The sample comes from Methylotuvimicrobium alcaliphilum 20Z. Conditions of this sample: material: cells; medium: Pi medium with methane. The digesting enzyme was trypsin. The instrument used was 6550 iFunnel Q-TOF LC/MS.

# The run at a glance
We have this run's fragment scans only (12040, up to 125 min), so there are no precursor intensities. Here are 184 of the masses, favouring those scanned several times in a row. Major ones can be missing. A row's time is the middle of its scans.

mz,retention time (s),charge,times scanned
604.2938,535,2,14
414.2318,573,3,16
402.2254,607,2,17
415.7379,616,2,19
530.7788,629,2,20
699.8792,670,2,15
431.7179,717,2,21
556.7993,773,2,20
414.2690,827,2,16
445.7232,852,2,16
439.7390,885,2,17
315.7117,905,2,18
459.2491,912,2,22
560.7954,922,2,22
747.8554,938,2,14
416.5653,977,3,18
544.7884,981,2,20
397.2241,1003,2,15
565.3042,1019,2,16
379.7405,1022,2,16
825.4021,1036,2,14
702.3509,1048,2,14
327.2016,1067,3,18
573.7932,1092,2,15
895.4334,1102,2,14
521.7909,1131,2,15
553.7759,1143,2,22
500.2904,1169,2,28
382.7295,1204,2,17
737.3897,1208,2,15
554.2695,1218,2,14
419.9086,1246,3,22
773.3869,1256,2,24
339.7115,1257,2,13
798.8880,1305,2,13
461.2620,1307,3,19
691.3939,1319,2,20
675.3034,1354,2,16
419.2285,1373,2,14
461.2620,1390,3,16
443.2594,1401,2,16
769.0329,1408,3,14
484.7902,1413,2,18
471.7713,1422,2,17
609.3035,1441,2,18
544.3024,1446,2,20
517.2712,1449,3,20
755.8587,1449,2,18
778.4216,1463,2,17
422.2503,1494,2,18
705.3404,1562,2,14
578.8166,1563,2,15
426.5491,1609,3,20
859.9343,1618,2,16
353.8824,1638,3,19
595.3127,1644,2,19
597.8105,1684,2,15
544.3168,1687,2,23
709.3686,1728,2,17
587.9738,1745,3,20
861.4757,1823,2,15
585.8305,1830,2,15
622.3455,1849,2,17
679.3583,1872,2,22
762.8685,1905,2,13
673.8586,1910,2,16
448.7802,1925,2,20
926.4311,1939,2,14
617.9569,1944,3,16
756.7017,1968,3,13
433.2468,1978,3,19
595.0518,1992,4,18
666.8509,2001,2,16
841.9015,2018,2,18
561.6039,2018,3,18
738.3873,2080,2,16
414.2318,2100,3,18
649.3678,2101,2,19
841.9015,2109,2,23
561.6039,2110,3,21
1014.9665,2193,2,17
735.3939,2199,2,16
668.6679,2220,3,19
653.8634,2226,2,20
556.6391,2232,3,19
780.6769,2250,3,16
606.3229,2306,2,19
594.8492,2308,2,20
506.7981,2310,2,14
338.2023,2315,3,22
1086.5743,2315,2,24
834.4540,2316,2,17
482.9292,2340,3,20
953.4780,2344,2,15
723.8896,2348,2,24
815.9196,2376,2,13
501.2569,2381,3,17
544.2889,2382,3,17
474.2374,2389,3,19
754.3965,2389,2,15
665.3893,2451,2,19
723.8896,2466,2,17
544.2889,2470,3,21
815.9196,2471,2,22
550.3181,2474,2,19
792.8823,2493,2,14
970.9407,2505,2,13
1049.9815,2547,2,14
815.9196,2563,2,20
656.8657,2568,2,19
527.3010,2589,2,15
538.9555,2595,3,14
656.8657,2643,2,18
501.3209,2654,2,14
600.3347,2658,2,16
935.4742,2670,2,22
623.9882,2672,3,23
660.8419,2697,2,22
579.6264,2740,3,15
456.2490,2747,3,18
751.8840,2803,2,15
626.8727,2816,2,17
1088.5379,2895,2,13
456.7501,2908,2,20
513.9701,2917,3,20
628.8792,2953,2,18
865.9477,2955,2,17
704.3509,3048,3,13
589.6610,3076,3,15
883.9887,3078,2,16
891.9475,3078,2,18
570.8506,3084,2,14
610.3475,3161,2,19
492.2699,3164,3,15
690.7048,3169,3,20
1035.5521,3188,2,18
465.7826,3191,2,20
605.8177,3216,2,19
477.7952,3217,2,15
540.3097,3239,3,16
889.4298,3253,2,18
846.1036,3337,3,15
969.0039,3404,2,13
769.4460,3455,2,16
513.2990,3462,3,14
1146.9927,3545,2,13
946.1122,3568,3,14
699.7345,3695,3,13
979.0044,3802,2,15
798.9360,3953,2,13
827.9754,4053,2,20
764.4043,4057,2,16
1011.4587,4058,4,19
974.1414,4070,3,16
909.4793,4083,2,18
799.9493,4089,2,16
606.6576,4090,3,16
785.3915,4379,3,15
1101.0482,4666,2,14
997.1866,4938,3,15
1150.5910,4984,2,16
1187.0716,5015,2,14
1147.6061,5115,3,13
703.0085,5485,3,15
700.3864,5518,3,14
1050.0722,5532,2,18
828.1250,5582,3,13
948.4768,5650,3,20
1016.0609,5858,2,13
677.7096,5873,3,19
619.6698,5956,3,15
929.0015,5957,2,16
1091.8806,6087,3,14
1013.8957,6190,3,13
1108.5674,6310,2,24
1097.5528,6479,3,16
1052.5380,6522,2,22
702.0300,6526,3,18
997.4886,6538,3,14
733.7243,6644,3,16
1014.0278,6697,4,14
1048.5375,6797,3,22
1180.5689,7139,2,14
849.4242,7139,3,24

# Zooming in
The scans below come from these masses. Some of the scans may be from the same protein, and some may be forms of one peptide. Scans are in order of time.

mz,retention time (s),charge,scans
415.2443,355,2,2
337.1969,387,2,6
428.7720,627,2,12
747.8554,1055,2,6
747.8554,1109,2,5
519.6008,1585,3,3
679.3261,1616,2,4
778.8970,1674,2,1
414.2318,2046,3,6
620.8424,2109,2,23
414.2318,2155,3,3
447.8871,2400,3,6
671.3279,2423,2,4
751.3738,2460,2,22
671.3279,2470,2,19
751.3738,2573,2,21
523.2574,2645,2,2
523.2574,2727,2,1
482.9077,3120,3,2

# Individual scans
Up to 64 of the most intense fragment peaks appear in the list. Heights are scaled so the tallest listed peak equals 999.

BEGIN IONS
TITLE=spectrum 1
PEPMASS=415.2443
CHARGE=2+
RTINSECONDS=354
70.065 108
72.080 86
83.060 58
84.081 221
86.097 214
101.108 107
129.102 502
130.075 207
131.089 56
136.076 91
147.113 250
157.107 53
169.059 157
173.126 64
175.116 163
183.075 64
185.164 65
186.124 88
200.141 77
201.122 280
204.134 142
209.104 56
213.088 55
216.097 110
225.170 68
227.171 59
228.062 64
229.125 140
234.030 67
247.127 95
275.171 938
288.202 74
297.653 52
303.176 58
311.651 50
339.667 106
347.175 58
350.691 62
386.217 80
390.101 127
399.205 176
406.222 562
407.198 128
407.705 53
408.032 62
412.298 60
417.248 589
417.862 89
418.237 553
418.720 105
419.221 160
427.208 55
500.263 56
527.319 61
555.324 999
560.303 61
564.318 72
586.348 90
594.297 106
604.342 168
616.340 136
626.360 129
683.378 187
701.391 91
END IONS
Possible identities: {"RIAVDAGK": "98%"}
From: Particulate methane monooxygenase, B subunit (pmoB, G4SZ64)
Explained peaks:
  72.08 V immonium
  84.08 K-NH3 immonium
  86.10 L/I immonium
  101.11 K immonium
  129.10 y1-H2O
  147.11 y1
  186.12 y2-H2O
  204.13 y2
  275.17 y3
  555.32 b5
  560.30 y6
  626.36 b6
  683.38 b7

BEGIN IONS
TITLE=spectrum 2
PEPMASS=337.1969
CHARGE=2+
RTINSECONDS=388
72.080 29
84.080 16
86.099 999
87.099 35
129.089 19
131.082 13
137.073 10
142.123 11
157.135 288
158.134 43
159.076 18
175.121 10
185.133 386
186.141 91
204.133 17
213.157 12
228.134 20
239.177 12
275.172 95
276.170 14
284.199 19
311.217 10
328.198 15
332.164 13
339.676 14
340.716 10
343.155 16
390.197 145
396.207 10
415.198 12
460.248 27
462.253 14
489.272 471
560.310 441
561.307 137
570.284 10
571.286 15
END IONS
Against scan 1, this peptide measures about 156.09 Da lighter. Shared peaks include scan 1's y2, y3 and y6.
Possible identities: {"IAVDAGK": "99%"}
From: Particulate methane monooxygenase, B subunit (pmoB, G4SZ64)
Explained peaks:
  72.08 V immonium
  84.08 K-NH3 immonium
  86.10 L/I immonium
  157.14 a2
  204.13 y2
  275.17 y3
  284.20 b3
  328.20 p-H2O 2+
  390.20 y4
  489.27 y5
  560.31 y6

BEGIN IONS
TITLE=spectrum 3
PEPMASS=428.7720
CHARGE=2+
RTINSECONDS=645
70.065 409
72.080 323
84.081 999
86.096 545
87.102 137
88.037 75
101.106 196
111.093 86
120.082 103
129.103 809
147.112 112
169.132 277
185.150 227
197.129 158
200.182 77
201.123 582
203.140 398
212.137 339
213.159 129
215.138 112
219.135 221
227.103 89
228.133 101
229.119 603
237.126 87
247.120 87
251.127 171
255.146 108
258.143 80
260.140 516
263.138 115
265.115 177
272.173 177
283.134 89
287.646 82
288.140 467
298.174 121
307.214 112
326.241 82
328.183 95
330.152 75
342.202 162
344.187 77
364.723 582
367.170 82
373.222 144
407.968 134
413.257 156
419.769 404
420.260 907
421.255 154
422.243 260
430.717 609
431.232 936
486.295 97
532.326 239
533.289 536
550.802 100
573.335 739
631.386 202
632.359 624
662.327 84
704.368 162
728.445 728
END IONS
Possible identities: {"KPVFIPR": "95%"}
From: Particulate methane monooxygenase, B subunit (pmoB, G4SZ64)
Explained peaks:
  70.07 P immonium
  72.08 V immonium
  84.08 K-NH3 immonium
  86.10 L/I immonium
  101.11 a1
  120.08 F immonium
  228.13 b4-NH3 2+
  255.15 y2-NH3
  272.17 y2
  307.21 b3-H2O
  364.72 y6 2+
  419.77 p-H2O 2+
  420.26 p-NH3 2+
  532.33 y4
  631.39 y5
  728.45 y6

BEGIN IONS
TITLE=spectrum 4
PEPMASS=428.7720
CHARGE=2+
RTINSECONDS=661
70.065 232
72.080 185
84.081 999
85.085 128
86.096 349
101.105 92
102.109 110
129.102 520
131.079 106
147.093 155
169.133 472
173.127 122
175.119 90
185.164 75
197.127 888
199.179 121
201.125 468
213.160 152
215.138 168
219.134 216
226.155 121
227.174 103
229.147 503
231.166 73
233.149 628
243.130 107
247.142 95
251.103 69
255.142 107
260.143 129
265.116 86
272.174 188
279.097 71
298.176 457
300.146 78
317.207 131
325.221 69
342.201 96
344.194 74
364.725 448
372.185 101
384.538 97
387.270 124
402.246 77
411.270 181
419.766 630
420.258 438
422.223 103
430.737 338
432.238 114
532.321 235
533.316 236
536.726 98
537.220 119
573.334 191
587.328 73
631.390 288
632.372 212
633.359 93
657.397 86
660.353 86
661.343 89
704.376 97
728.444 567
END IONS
Same precursor as scan 3 and at about the same time. Recurring here: scan 3's y2, y4, y5, y6 and y6 2+.
Possible identities: {"KPVFIPR": "99%"}
From: Particulate methane monooxygenase, B subunit (pmoB, G4SZ64)
Explained peaks:
  70.07 P immonium
  72.08 V immonium
  84.08 K-NH3 immonium
  85.09 K-NH3 immonium isotope
  86.10 L/I immonium
  175.12 y1
  226.16 b2
  255.14 y2-NH3
  272.17 y2
  325.22 b3
  344.19 internal PVF
  364.73 y6 2+
  419.77 p-H2O 2+
  420.26 p-NH3 2+
  532.32 y4
  631.39 y5
  728.44 y6

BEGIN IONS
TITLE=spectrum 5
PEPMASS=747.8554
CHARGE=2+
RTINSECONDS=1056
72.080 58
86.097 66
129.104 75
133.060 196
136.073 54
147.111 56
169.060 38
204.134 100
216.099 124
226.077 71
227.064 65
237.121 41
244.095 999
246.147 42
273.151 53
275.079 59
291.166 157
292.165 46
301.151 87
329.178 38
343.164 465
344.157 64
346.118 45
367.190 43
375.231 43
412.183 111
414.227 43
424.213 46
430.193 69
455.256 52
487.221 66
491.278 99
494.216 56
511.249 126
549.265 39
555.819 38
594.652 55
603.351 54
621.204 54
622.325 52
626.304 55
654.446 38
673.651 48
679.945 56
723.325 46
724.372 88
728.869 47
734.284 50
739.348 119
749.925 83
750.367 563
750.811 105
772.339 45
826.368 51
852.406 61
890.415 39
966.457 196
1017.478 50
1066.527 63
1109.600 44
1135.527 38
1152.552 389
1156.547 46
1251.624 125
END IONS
Possible identities: {"DQVSVNETMSISGK": "99%"}
From: Particulate methane monooxygenase, B subunit (pmoB, G4SZ64)
Explained peaks:
  72.08 V immonium
  86.10 L/I immonium
  147.11 y1
  204.13 y2
  216.10 a2
  227.06 b2-NH3
  244.10 b2
  273.15 y3-H2O
  291.17 y3
  301.15 internal SVN
  343.16 b3
  412.18 b4-H2O
  430.19 b4
  491.28 y5
  511.25 b5-H2O
  622.33 y6
  626.30 y12 2+
  739.35 p-NH3 2+
  772.34 b7
  852.41 y8
  966.46 y9
  1135.53 y11-NH3
  1152.55 y11
  1251.62 y12

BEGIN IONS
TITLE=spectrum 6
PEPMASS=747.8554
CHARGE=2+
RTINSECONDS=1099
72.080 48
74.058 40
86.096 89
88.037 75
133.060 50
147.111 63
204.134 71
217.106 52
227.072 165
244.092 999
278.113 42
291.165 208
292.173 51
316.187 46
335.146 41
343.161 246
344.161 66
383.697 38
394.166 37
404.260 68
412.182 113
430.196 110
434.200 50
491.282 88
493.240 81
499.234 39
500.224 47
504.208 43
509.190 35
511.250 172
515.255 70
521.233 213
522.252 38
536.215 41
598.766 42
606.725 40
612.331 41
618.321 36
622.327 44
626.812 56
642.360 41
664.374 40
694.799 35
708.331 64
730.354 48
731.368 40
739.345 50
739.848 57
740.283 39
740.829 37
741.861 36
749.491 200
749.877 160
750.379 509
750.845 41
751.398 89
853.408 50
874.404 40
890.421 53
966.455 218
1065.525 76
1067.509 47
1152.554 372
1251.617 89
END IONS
The same precursor as scan 5. Recurring here: scan 5's y1, y2, y3, y5, y6, y9, y11 and y12.
Possible identities: {"DQVSVNETMSISGK": "99%"}
From: Particulate methane monooxygenase, B subunit (pmoB, G4SZ64)
Explained peaks:
  72.08 V immonium
  86.10 L/I immonium
  147.11 y1
  204.13 y2
  244.09 b2
  291.17 y3
  343.16 b3
  412.18 b4-H2O
  430.20 b4
  491.28 y5
  511.25 b5-H2O
  622.33 y6
  739.35 p-NH3 2+
  739.85 p-NH3 2+ isotope
  966.46 y9
  1065.53 y10
  1152.55 y11
  1251.62 y12

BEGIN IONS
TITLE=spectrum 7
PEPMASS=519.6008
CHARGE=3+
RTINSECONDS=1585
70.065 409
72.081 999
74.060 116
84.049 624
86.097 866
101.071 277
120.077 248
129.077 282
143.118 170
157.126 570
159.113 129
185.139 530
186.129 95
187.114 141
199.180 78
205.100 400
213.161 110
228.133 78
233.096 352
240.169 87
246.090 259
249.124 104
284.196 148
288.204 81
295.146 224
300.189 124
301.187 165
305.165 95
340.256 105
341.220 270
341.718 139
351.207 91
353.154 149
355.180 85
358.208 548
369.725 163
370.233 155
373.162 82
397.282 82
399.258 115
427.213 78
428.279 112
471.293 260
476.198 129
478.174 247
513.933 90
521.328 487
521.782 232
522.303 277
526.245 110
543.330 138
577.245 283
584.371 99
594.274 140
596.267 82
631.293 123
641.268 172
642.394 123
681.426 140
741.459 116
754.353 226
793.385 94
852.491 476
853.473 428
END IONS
Possible identities: {"TMMNVQGGGPIIGPGK": "99%"}
From: Particulate methane monooxygenase, B subunit (pmoB, G4SZ64)
Explained peaks:
  70.07 P immonium
  72.08 V immonium
  74.06 y1 2+
  86.10 L/I immonium
  101.07 Q immonium
  205.10 a2
  228.13 internal VQ
  233.10 b2
  246.09 internal MN
  284.20 internal IIG
  301.19 y3
  341.22 y7 2+
  358.21 y4
  369.73 y8 2+
  471.29 y5
  476.20 internal MMNV
  478.17 b4
  513.93 p-NH3 3+
  577.25 b5
  584.37 y6
  681.43 y7
  852.49 y10

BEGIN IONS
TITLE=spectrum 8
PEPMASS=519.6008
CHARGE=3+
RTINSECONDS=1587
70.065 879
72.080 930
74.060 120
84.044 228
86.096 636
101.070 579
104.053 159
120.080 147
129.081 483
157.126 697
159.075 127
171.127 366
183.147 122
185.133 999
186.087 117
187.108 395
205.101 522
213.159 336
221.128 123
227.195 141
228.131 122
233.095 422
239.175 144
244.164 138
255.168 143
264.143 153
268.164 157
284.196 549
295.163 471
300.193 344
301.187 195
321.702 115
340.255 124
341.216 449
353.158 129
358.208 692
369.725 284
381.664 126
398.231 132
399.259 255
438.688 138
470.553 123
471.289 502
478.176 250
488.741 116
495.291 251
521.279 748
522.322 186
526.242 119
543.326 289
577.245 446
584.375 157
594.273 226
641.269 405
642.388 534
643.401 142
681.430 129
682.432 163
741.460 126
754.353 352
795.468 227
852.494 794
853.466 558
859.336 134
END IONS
The same precursor as scan 7 and at about the same time. Shared peaks include that scan's y3, y4, y5, y6, y7, y7 2+, y8 2+ and y10.
Possible identities: {"TMMNVQGGGPIIGPGK": "99%"}
From: Particulate methane monooxygenase, B subunit (pmoB, G4SZ64)
Explained peaks:
  70.07 P immonium
  72.08 V immonium
  74.06 y1 2+
  84.04 Q-NH3 immonium
  86.10 L/I immonium
  101.07 Q immonium
  104.05 M immonium
  186.09 internal QG
  187.11 y2-NH3
  205.10 a2
  233.10 b2
  268.16 internal GPI
  284.20 internal IIG
  301.19 y3
  341.22 y7 2+
  358.21 y4
  369.73 y8 2+
  471.29 y5
  478.18 b4
  577.25 b5
  584.38 y6
  681.43 y7
  795.47 y9
  852.49 y10
  859.34 b9-NH3

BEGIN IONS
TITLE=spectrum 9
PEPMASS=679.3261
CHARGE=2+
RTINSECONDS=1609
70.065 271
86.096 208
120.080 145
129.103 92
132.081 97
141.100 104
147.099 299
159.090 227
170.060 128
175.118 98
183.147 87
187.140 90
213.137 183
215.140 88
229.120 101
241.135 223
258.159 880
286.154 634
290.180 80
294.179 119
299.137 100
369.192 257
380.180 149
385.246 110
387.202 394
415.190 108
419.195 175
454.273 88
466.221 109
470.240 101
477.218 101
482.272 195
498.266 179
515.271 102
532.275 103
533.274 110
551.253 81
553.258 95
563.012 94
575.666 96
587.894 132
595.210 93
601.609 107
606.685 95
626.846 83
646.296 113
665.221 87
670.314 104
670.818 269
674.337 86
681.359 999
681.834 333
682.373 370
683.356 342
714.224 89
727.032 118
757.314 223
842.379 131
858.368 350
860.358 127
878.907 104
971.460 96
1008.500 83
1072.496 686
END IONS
Possible identities: {"WVTITGSM(ox)GDFK": "99%"}
From: Particulate methane monooxygenase, B subunit (pmoB, G4SZ64)
Explained peaks:
  86.10 L/I immonium
  120.08 F immonium
  129.10 y1-H2O
  159.09 W immonium
  215.14 internal TI
  258.16 a2
  286.15 b2
  294.18 y2
  369.19 b3-H2O
  387.20 b3
  466.22 y4
  477.22 y9-H2O 2+
  482.27 b4-H2O
  670.31 p-H2O 2+
  670.82 p-NH3 2+
  757.31 y7
  858.37 y8
  971.46 y9
  1008.50 y10-CH4SO
  1072.50 y10

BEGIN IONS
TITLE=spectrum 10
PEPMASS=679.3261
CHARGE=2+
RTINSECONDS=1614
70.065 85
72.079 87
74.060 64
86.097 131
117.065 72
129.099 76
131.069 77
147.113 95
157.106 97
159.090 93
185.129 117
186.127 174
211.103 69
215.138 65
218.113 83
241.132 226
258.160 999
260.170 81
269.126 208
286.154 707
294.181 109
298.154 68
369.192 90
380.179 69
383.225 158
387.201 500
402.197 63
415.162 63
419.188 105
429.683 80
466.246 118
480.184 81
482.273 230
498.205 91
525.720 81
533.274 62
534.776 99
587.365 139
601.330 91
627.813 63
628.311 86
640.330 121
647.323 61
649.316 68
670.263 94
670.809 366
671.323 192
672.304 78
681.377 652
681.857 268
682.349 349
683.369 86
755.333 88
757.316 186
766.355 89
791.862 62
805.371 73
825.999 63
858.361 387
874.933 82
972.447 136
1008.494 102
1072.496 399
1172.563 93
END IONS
The same precursor as scan 9 and at about the same time. Recurring here: scan 9's b2, b3, y2, y7, y8 and y10.
Possible identities: {"WVTITGSM(ox)GDFK": "99%"}
From: Particulate methane monooxygenase, B subunit (pmoB, G4SZ64)
Explained peaks:
  72.08 V immonium
  74.06 T immonium
  86.10 L/I immonium
  147.11 y1
  159.09 W immonium
  215.14 internal TI
  258.16 a2
  286.15 b2
  294.18 y2
  369.19 b3-H2O
  387.20 b3
  429.68 y8 2+
  482.27 b4-H2O
  601.33 b5
  647.32 p-CH4SO 2+
  670.81 p-NH3 2+
  757.32 y7
  858.36 y8
  1008.49 y10-CH4SO
  1072.50 y10

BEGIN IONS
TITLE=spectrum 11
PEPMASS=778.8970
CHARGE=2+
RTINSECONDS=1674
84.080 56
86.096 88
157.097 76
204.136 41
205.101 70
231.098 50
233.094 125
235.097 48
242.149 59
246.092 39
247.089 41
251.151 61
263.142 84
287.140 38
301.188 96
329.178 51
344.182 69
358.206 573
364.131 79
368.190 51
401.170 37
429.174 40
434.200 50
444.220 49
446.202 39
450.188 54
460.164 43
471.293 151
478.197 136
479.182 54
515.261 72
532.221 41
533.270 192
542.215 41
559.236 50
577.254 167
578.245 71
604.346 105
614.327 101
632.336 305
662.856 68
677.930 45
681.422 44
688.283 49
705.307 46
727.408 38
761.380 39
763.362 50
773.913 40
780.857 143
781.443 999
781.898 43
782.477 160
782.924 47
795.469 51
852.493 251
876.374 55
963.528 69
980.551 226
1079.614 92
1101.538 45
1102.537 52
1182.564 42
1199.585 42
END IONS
Same neutral mass as scan 7, at another charge. Shared peaks include scan 7's b2, b5, y3, y4, y5, y7 and y10.
Possible identities: {"TMMNVQGGGPIIGPGK": "99%"}
From: Particulate methane monooxygenase, B subunit (pmoB, G4SZ64)
Explained peaks:
  84.08 K-NH3 immonium
  86.10 L/I immonium
  204.14 y2
  205.10 a2
  233.09 b2
  301.19 y3
  358.21 y4
  364.13 b3
  460.16 b4-H2O
  471.29 y5
  559.24 b5-H2O
  577.25 b5
  662.86 y14 2+
  681.42 y7
  688.28 b6-NH3
  705.31 b6
  795.47 y9
  852.49 y10
  876.37 b9
  963.53 y11-NH3
  980.55 y11
  1079.61 y12
  1182.56 b12-NH3
  1199.59 b12

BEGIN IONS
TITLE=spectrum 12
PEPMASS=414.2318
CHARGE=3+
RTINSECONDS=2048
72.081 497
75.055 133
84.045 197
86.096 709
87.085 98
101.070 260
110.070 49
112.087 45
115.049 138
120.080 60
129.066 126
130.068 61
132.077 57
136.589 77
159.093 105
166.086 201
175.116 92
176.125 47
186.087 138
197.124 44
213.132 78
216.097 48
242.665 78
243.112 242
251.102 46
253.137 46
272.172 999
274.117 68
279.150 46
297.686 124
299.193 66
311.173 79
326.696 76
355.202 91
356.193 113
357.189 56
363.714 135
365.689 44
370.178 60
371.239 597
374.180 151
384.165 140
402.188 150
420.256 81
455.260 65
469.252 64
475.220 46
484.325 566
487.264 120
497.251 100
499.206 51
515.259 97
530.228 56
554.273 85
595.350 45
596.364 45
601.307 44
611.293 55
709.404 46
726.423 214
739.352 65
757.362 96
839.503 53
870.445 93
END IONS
Possible identities: {"AGSWIGGQLVPR": "99%"}
From: Particulate methane monooxygenase, B subunit (pmoB, G4SZ64)
Explained peaks:
  72.08 V immonium
  84.05 Q-NH3 immonium
  86.10 L/I immonium
  101.07 a2
  112.09 R-NH3 immonium
  115.05 internal GG
  129.07 b2
  136.59 y2 2+
  159.09 W immonium
  175.12 y1
  186.09 internal GQ
  216.10 b3
  242.67 y4 2+
  272.17 y2
  274.12 internal SW
  326.70 y6-NH3 2+
  355.20 y7-NH3 2+
  356.19 internal IGGQ
  357.19 internal WIG
  363.71 y7 2+
  371.24 y3
  384.17 b4-H2O
  420.26 y8 2+
  484.33 y4
  487.26 a5
  497.25 b5-H2O
  515.26 b5
  554.27 b6-H2O
  595.35 y5-NH3
  611.29 b7-H2O
  709.40 y7-NH3
  726.42 y7
  739.35 b8-H2O
  757.36 b8
  839.50 y8
  870.45 b9

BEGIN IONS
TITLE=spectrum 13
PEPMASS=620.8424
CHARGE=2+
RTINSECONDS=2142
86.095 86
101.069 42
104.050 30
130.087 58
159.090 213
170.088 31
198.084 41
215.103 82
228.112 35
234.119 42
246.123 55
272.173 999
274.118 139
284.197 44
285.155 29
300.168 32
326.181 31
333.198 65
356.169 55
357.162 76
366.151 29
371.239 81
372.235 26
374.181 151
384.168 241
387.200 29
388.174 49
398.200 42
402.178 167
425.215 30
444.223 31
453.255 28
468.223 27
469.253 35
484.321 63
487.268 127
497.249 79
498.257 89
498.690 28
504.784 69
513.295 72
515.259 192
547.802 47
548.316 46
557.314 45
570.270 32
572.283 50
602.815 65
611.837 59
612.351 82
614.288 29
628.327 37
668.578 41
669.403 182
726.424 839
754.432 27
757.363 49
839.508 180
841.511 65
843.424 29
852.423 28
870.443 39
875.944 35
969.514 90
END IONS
Same neutral mass as scan 12, in a different charge state, but 2 min later. The peaks in common include that scan's b5, b8, b9, y2, y3, y4, y7 and y8.
Possible identities: {"AGSWIGGQLVPR": "99%"}
From: Particulate methane monooxygenase, B subunit (pmoB, G4SZ64)
Explained peaks:
  86.10 L/I immonium
  159.09 W immonium
  198.08 b3-H2O
  246.12 internal SW-CO
  272.17 y2
  274.12 internal SW
  300.17 internal WI
  371.24 y3
  374.18 a4
  384.17 b4-H2O
  387.20 internal SWI
  402.18 b4
  444.22 internal GSWI
  484.32 y4
  487.27 a5
  497.25 b5-H2O
  504.78 y9-NH3 2+
  513.30 y9 2+
  515.26 b5
  547.80 y10-H2O 2+
  572.28 b6
  611.84 p-H2O 2+
  669.40 y6
  726.42 y7
  757.36 b8
  839.51 y8
  870.44 b9
  969.51 b10

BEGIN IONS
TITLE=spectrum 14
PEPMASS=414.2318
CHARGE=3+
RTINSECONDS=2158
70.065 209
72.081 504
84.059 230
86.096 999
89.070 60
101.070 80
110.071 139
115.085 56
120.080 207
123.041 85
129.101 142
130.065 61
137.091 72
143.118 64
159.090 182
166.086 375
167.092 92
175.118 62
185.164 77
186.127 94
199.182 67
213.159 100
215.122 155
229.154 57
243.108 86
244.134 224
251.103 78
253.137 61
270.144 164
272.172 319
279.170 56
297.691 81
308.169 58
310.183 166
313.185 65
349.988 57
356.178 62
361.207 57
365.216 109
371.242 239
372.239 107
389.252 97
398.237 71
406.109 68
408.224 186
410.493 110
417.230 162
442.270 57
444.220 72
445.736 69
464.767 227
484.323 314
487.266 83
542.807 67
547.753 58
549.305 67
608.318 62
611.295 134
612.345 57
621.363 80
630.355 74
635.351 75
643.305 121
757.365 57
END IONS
The same precursor as scan 12, but 2 min later. The peaks in common include scan 12's b8, y1, y2, y3 and y4.
Possible identities: {"AGSWIGGQLVPR": "90%"}
From: Particulate methane monooxygenase, B subunit (pmoB, G4SZ64)
Explained peaks:
  70.07 P immonium
  72.08 V immonium
  86.10 L/I immonium
  101.07 a2
  159.09 W immonium
  175.12 y1
  186.13 y3 2+
  243.11 internal GGQ
  272.17 y2
  371.24 y3
  398.24 internal GQLV
  408.22 p-H2O 3+
  484.32 y4
  611.30 b7-H2O
  757.37 b8

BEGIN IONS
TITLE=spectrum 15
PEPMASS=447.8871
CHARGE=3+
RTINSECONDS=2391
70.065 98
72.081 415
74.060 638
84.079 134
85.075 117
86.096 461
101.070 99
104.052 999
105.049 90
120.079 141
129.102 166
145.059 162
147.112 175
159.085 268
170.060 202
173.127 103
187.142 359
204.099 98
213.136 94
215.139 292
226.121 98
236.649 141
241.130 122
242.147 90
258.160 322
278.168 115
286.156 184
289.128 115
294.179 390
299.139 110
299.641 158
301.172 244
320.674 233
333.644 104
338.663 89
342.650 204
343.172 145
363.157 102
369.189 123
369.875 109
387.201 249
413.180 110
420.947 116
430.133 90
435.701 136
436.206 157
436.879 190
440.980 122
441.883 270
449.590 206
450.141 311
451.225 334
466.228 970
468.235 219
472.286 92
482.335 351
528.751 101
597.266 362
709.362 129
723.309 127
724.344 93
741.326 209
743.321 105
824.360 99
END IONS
Relative to scan 9, this peptide measures about 16.00 Da lighter. Shared peaks include that scan's b2, b3, y2 and y4. Moved by the same mass: scan 9's y7 to 741.33.
Possible identities: {"WVTITGSMGDFK": "99%"}
From: Particulate methane monooxygenase, B subunit (pmoB, G4SZ64)
Explained peaks:
  72.08 V immonium
  74.06 y1 2+
  84.08 K-NH3 immonium
  86.10 L/I immonium
  104.05 M immonium
  120.08 F immonium
  129.10 y1-H2O
  145.06 internal GS
  147.11 y1
  187.14 internal TI-CO
  215.14 internal TI
  258.16 a2
  286.16 b2
  294.18 y2
  299.14 y5 2+
  333.64 y6-H2O 2+
  342.65 y6 2+
  369.19 b3-H2O
  387.20 b3
  413.18 y8-NH3 2+
  441.88 p-H2O 3+
  466.23 y4
  528.75 y10 2+
  597.27 y5
  723.31 y7-H2O
  741.33 y7
  824.36 y8-H2O

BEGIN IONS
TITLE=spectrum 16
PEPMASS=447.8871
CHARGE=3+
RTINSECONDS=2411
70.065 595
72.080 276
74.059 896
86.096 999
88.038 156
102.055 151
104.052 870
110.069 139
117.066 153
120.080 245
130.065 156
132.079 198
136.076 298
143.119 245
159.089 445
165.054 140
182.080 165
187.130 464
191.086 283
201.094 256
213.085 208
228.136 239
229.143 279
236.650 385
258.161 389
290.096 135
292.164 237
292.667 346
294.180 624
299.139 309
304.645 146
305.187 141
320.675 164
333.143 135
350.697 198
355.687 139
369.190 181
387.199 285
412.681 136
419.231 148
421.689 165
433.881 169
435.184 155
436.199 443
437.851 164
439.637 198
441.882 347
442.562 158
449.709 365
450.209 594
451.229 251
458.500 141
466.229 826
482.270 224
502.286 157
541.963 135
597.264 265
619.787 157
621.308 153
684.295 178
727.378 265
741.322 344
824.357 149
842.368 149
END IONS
Same precursor as scan 15 and at about the same time. Recurring here: scan 15's b3, y1 2+, y2, y4, y5, y5 2+ and y7.
Possible identities: {"WVTITGSMGDFK": "99%"}
From: Particulate methane monooxygenase, B subunit (pmoB, G4SZ64)
Explained peaks:
  72.08 V immonium
  74.06 y1 2+
  86.10 L/I immonium
  88.04 D immonium
  104.05 M immonium
  120.08 F immonium
  159.09 W immonium
  258.16 a2
  294.18 y2
  299.14 y5 2+
  369.19 b3-H2O
  387.20 b3
  412.68 y8-H2O 2+
  421.69 y8 2+
  441.88 p-H2O 3+
  466.23 y4
  482.27 b4-H2O
  597.26 y5
  684.30 y6
  727.38 b7-H2O
  741.32 y7
  824.36 y8-H2O
  842.37 y8

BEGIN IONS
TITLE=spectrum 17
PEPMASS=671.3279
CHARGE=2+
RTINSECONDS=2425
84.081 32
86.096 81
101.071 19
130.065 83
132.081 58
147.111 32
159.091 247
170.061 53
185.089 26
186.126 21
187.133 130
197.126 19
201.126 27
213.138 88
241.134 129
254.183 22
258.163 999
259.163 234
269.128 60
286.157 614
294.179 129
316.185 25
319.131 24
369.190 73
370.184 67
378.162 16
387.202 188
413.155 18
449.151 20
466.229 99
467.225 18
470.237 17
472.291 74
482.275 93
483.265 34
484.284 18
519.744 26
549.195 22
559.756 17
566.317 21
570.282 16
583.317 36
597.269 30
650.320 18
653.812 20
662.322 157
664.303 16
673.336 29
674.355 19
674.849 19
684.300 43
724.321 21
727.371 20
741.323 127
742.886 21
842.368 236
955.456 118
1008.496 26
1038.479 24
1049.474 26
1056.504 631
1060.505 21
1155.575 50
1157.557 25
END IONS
The same neutral mass as scan 15, in a different charge state. Recurring here: scan 15's b2, b3, y1, y2, y4, y5 and y7.
Possible identities: {"WVTITGSMGDFK": "99%"}
From: Particulate methane monooxygenase, B subunit (pmoB, G4SZ64)
Explained peaks:
  84.08 K-NH3 immonium
  86.10 L/I immonium
  147.11 y1
  159.09 W immonium
  258.16 a2
  286.16 b2
  294.18 y2
  316.19 internal TIT
  369.19 b3-H2O
  387.20 b3
  466.23 y4
  482.28 b4-H2O
  519.74 y10-H2O 2+
  583.32 b5-H2O
  597.27 y5
  662.32 p-H2O 2+
  684.30 y6
  727.37 b7-H2O
  741.32 y7
  842.37 y8
  955.46 y9
  1038.48 y10-H2O
  1056.50 y10
  1155.58 y11

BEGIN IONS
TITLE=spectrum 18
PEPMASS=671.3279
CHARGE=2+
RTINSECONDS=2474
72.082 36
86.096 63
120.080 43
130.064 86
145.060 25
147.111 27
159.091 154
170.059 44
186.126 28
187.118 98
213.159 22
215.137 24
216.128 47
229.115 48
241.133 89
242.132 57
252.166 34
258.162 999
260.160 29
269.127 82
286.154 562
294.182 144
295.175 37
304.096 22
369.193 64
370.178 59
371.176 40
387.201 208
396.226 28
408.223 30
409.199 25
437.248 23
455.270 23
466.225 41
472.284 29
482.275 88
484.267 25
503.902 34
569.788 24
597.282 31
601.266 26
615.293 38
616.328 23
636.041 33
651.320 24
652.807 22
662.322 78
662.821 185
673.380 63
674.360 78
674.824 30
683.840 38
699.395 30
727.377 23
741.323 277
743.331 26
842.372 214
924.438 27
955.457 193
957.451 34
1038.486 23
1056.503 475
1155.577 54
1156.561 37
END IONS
The same precursor as scan 17. The peaks in common include that scan's y2, y4, y5, y7, y8, y9, y10 and y11.
Possible identities: {"WVTITGSMGDFK": "99%"}
From: Particulate methane monooxygenase, B subunit (pmoB, G4SZ64)
Explained peaks:
  72.08 V immonium
  86.10 L/I immonium
  120.08 F immonium
  145.06 internal GS
  147.11 y1
  159.09 W immonium
  215.14 internal TI
  258.16 a2
  286.15 b2
  294.18 y2
  304.10 internal MGD
  369.19 b3-H2O
  387.20 b3
  466.23 y4
  482.28 b4-H2O
  597.28 y5
  662.32 p-H2O 2+
  662.82 p-NH3 2+
  727.38 b7-H2O
  741.32 y7
  842.37 y8
  955.46 y9
  1038.49 y10-H2O
  1056.50 y10
  1155.58 y11

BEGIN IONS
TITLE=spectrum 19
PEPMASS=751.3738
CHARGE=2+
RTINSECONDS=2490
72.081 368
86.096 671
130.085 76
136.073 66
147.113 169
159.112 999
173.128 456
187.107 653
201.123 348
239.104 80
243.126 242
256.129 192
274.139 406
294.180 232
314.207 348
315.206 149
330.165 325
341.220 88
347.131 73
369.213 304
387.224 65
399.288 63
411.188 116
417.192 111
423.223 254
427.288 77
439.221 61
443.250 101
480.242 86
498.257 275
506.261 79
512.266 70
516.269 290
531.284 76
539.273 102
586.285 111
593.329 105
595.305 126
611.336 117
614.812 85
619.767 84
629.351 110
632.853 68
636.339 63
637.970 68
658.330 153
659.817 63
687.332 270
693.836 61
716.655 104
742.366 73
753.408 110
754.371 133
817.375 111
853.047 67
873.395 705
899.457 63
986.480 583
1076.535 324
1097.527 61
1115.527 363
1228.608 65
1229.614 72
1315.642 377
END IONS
Possible identities: {"SVSLELGETYEFK": "99%"}
From: Particulate methane monooxygenase, B subunit (pmoB, G4SZ64)
Explained peaks:
  72.08 V immonium
  86.10 L/I immonium
  130.09 y1-NH3
  136.07 Y immonium
  147.11 y1
  159.11 a2
  173.13 internal SL-CO
  187.11 b2
  201.12 internal SL
  256.13 b3-H2O
  274.14 b3
  294.18 y2
  330.17 internal SLE
  369.21 b4-H2O
  387.22 b4
  423.22 y3
  443.25 internal SLEL
  498.26 b5-H2O
  516.27 b5
  586.29 y4
  611.34 b6-H2O
  614.81 y10 2+
  629.35 b6
  658.33 y11 2+
  687.33 y5
  742.37 p-H2O 2+
  873.40 y7
  986.48 y8
  1097.53 y9-H2O
  1115.53 y9
  1228.61 y10
  1229.61 y10 isotope
  1315.64 y11

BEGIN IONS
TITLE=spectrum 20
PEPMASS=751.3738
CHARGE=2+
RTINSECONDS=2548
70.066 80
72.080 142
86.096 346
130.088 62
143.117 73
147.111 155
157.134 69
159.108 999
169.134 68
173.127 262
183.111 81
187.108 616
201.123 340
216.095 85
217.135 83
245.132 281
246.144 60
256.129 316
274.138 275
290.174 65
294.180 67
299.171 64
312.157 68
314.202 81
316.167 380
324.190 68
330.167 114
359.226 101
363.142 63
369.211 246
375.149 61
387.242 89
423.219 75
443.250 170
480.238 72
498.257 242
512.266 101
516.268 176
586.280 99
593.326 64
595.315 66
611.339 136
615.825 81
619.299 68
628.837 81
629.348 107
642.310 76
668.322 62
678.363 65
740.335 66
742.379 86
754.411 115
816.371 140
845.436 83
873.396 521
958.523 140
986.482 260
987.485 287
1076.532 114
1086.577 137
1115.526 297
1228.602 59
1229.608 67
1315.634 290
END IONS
Same precursor as scan 19. Shared peaks include scan 19's y2, y3, y4, y7, y8, y9, y10 and y11.
Possible identities: {"SVSLELGETYEFK": "99%"}
From: Particulate methane monooxygenase, B subunit (pmoB, G4SZ64)
Explained peaks:
  72.08 V immonium
  86.10 L/I immonium
  130.09 y1-NH3
  147.11 y1
  173.13 internal SL-CO
  183.11 internal SL-H2O
  187.11 b2
  201.12 internal SL
  246.14 a3
  256.13 b3-H2O
  274.14 b3
  294.18 y2
  369.21 b4-H2O
  423.22 y3
  443.25 internal SLEL
  498.26 b5-H2O
  516.27 b5
  586.28 y4
  611.34 b6-H2O
  629.35 b6
  742.38 p-H2O 2+
  816.37 y6
  873.40 y7
  986.48 y8
  987.49 y8 isotope
  1115.53 y9
  1228.60 y10
  1229.61 y10 isotope
  1315.63 y11

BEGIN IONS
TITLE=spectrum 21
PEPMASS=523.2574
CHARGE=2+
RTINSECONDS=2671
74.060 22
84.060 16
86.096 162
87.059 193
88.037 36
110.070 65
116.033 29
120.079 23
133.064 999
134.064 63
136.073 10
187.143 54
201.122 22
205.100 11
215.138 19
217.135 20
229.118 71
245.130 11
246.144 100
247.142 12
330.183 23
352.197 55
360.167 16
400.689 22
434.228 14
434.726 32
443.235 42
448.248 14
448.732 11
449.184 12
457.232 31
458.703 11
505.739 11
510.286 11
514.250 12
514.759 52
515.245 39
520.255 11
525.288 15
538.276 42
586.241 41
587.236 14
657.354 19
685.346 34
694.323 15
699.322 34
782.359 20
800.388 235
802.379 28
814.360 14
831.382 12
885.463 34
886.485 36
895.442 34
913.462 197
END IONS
Possible identities: {"TIHWFDLN": "99%"}
From: Particulate methane monooxygenase, B subunit (pmoB, G4SZ64)
Explained peaks:
  74.06 a1
  86.10 L/I immonium
  110.07 H immonium
  116.03 y1-NH3
  120.08 F immonium
  187.14 a2
  215.14 b2
  229.12 y2-NH3
  246.14 y2
  352.20 b3
  400.69 b6 2+
  449.18 internal WFD
  457.23 b7 2+
  510.29 a4
  514.25 p-H2O 2+
  538.28 b4
  586.24 internal HWFD
  657.35 a5
  685.35 b5
  694.32 y5
  782.36 b6-H2O
  800.39 b6
  814.36 y6-NH3
  831.38 y6
  885.46 a7
  895.44 b7-H2O
  913.46 b7

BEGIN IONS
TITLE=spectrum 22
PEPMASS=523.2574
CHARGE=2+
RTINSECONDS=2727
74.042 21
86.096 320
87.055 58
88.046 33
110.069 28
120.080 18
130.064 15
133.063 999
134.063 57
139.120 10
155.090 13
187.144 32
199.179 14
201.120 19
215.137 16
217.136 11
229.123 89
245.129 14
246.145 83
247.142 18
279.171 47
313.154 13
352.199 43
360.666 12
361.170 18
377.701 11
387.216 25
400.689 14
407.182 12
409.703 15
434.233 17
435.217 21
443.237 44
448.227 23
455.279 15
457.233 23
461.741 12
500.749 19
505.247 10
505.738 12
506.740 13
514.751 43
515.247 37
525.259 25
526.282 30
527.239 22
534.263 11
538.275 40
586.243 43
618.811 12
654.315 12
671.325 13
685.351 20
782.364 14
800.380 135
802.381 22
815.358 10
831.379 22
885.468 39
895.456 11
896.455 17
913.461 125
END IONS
Same precursor as scan 21. Recurring here: that scan's b4, b5, b6, b6 2+, b7, b7 2+, y2 and y6.
Possible identities: {"TIHWFDLN": "98%"}
From: Particulate methane monooxygenase, B subunit (pmoB, G4SZ64)
Explained peaks:
  86.10 L/I immonium
  87.06 N immonium
  110.07 H immonium
  120.08 F immonium
  133.06 y1
  187.14 a2
  215.14 b2
  229.12 y2-NH3
  246.15 y2
  352.20 b3
  361.17 y3
  400.69 b6 2+
  407.18 y6-H2O 2+
  448.23 b7-H2O 2+
  457.23 b7 2+
  514.75 p-NH3 2+
  538.28 b4
  586.24 internal HWFD
  685.35 b5
  782.36 b6-H2O
  800.38 b6
  831.38 y6
  885.47 a7
  895.46 b7-H2O
  913.46 b7

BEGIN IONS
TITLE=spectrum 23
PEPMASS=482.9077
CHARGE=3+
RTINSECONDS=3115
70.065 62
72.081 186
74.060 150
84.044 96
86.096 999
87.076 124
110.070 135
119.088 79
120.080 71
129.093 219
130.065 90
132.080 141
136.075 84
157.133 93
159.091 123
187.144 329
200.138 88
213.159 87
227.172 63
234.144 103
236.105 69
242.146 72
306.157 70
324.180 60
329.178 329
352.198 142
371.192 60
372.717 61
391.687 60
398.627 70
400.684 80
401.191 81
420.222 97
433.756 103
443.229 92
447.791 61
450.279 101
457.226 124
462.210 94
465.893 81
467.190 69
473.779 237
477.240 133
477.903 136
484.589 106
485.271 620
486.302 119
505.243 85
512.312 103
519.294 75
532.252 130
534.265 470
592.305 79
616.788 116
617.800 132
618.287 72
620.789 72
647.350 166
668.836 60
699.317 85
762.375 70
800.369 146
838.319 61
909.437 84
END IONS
Compared with scan 21, this peptide measures about 401.20 Da heavier. The peaks in common include scan 21's b3, b6 2+ and b7 2+. Moved by the same mass: that scan's y2 to 647.35 (y5 here).
Possible identities: {"TIHWFDLNWSK": "99%"}
From: Particulate methane monooxygenase, B subunit (pmoB, G4SZ64)
Explained peaks:
  74.06 y1 2+
  86.10 L/I immonium
  110.07 H immonium
  120.08 F immonium
  159.09 W immonium
  187.14 a2
  234.14 y2
  324.18 y5 2+
  352.20 b3
  391.69 b6-H2O 2+
  400.68 b6 2+
  420.22 y3
  457.23 b7 2+
  477.24 p-NH3 3+
  505.24 b8-H2O 2+
  534.27 y4
  616.79 y9 2+
  647.35 y5
  762.38 y6
  800.37 b6
  909.44 y7

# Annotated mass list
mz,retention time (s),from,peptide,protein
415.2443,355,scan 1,RIAVDAGK,pmoB
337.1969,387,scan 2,IAVDAGK,pmoB
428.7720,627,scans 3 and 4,KPVFIPR,pmoB
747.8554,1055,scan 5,DQVSVNETMSISGK,pmoB
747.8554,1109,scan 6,DQVSVNETMSISGK,pmoB
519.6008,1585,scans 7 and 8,TMMNVQGGGPIIGPGK,pmoB
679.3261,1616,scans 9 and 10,WVTITGSM(ox)GDFK,pmoB
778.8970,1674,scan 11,TMMNVQGGGPIIGPGK,pmoB
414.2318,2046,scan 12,AGSWIGGQLVPR,pmoB
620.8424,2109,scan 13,AGSWIGGQLVPR,pmoB
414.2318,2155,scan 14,AGSWIGGQLVPR,pmoB
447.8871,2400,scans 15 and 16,WVTITGSMGDFK,pmoB
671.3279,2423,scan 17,WVTITGSMGDFK,pmoB
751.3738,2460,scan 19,SVSLELGETYEFK,pmoB
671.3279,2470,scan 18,WVTITGSMGDFK,pmoB
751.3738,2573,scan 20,SVSLELGETYEFK,pmoB
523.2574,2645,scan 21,TIHWFDLN,pmoB
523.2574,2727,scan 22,TIHWFDLN,pmoB
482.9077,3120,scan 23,TIHWFDLNWSK,pmoB

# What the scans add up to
- Scans 1, 2, 3, 4, 5, 6, 7, 8, 9, 10, 11, 12, 13, 14, 15, 16, 17, 18, 19, 20, 21, 22 and 23: 10 peptides of Particulate methane monooxygenase, B subunit (pmoB, G4SZ64). These scans cover residues 46-70, 101-125, 140-167 and 209-223 of its 414 residues.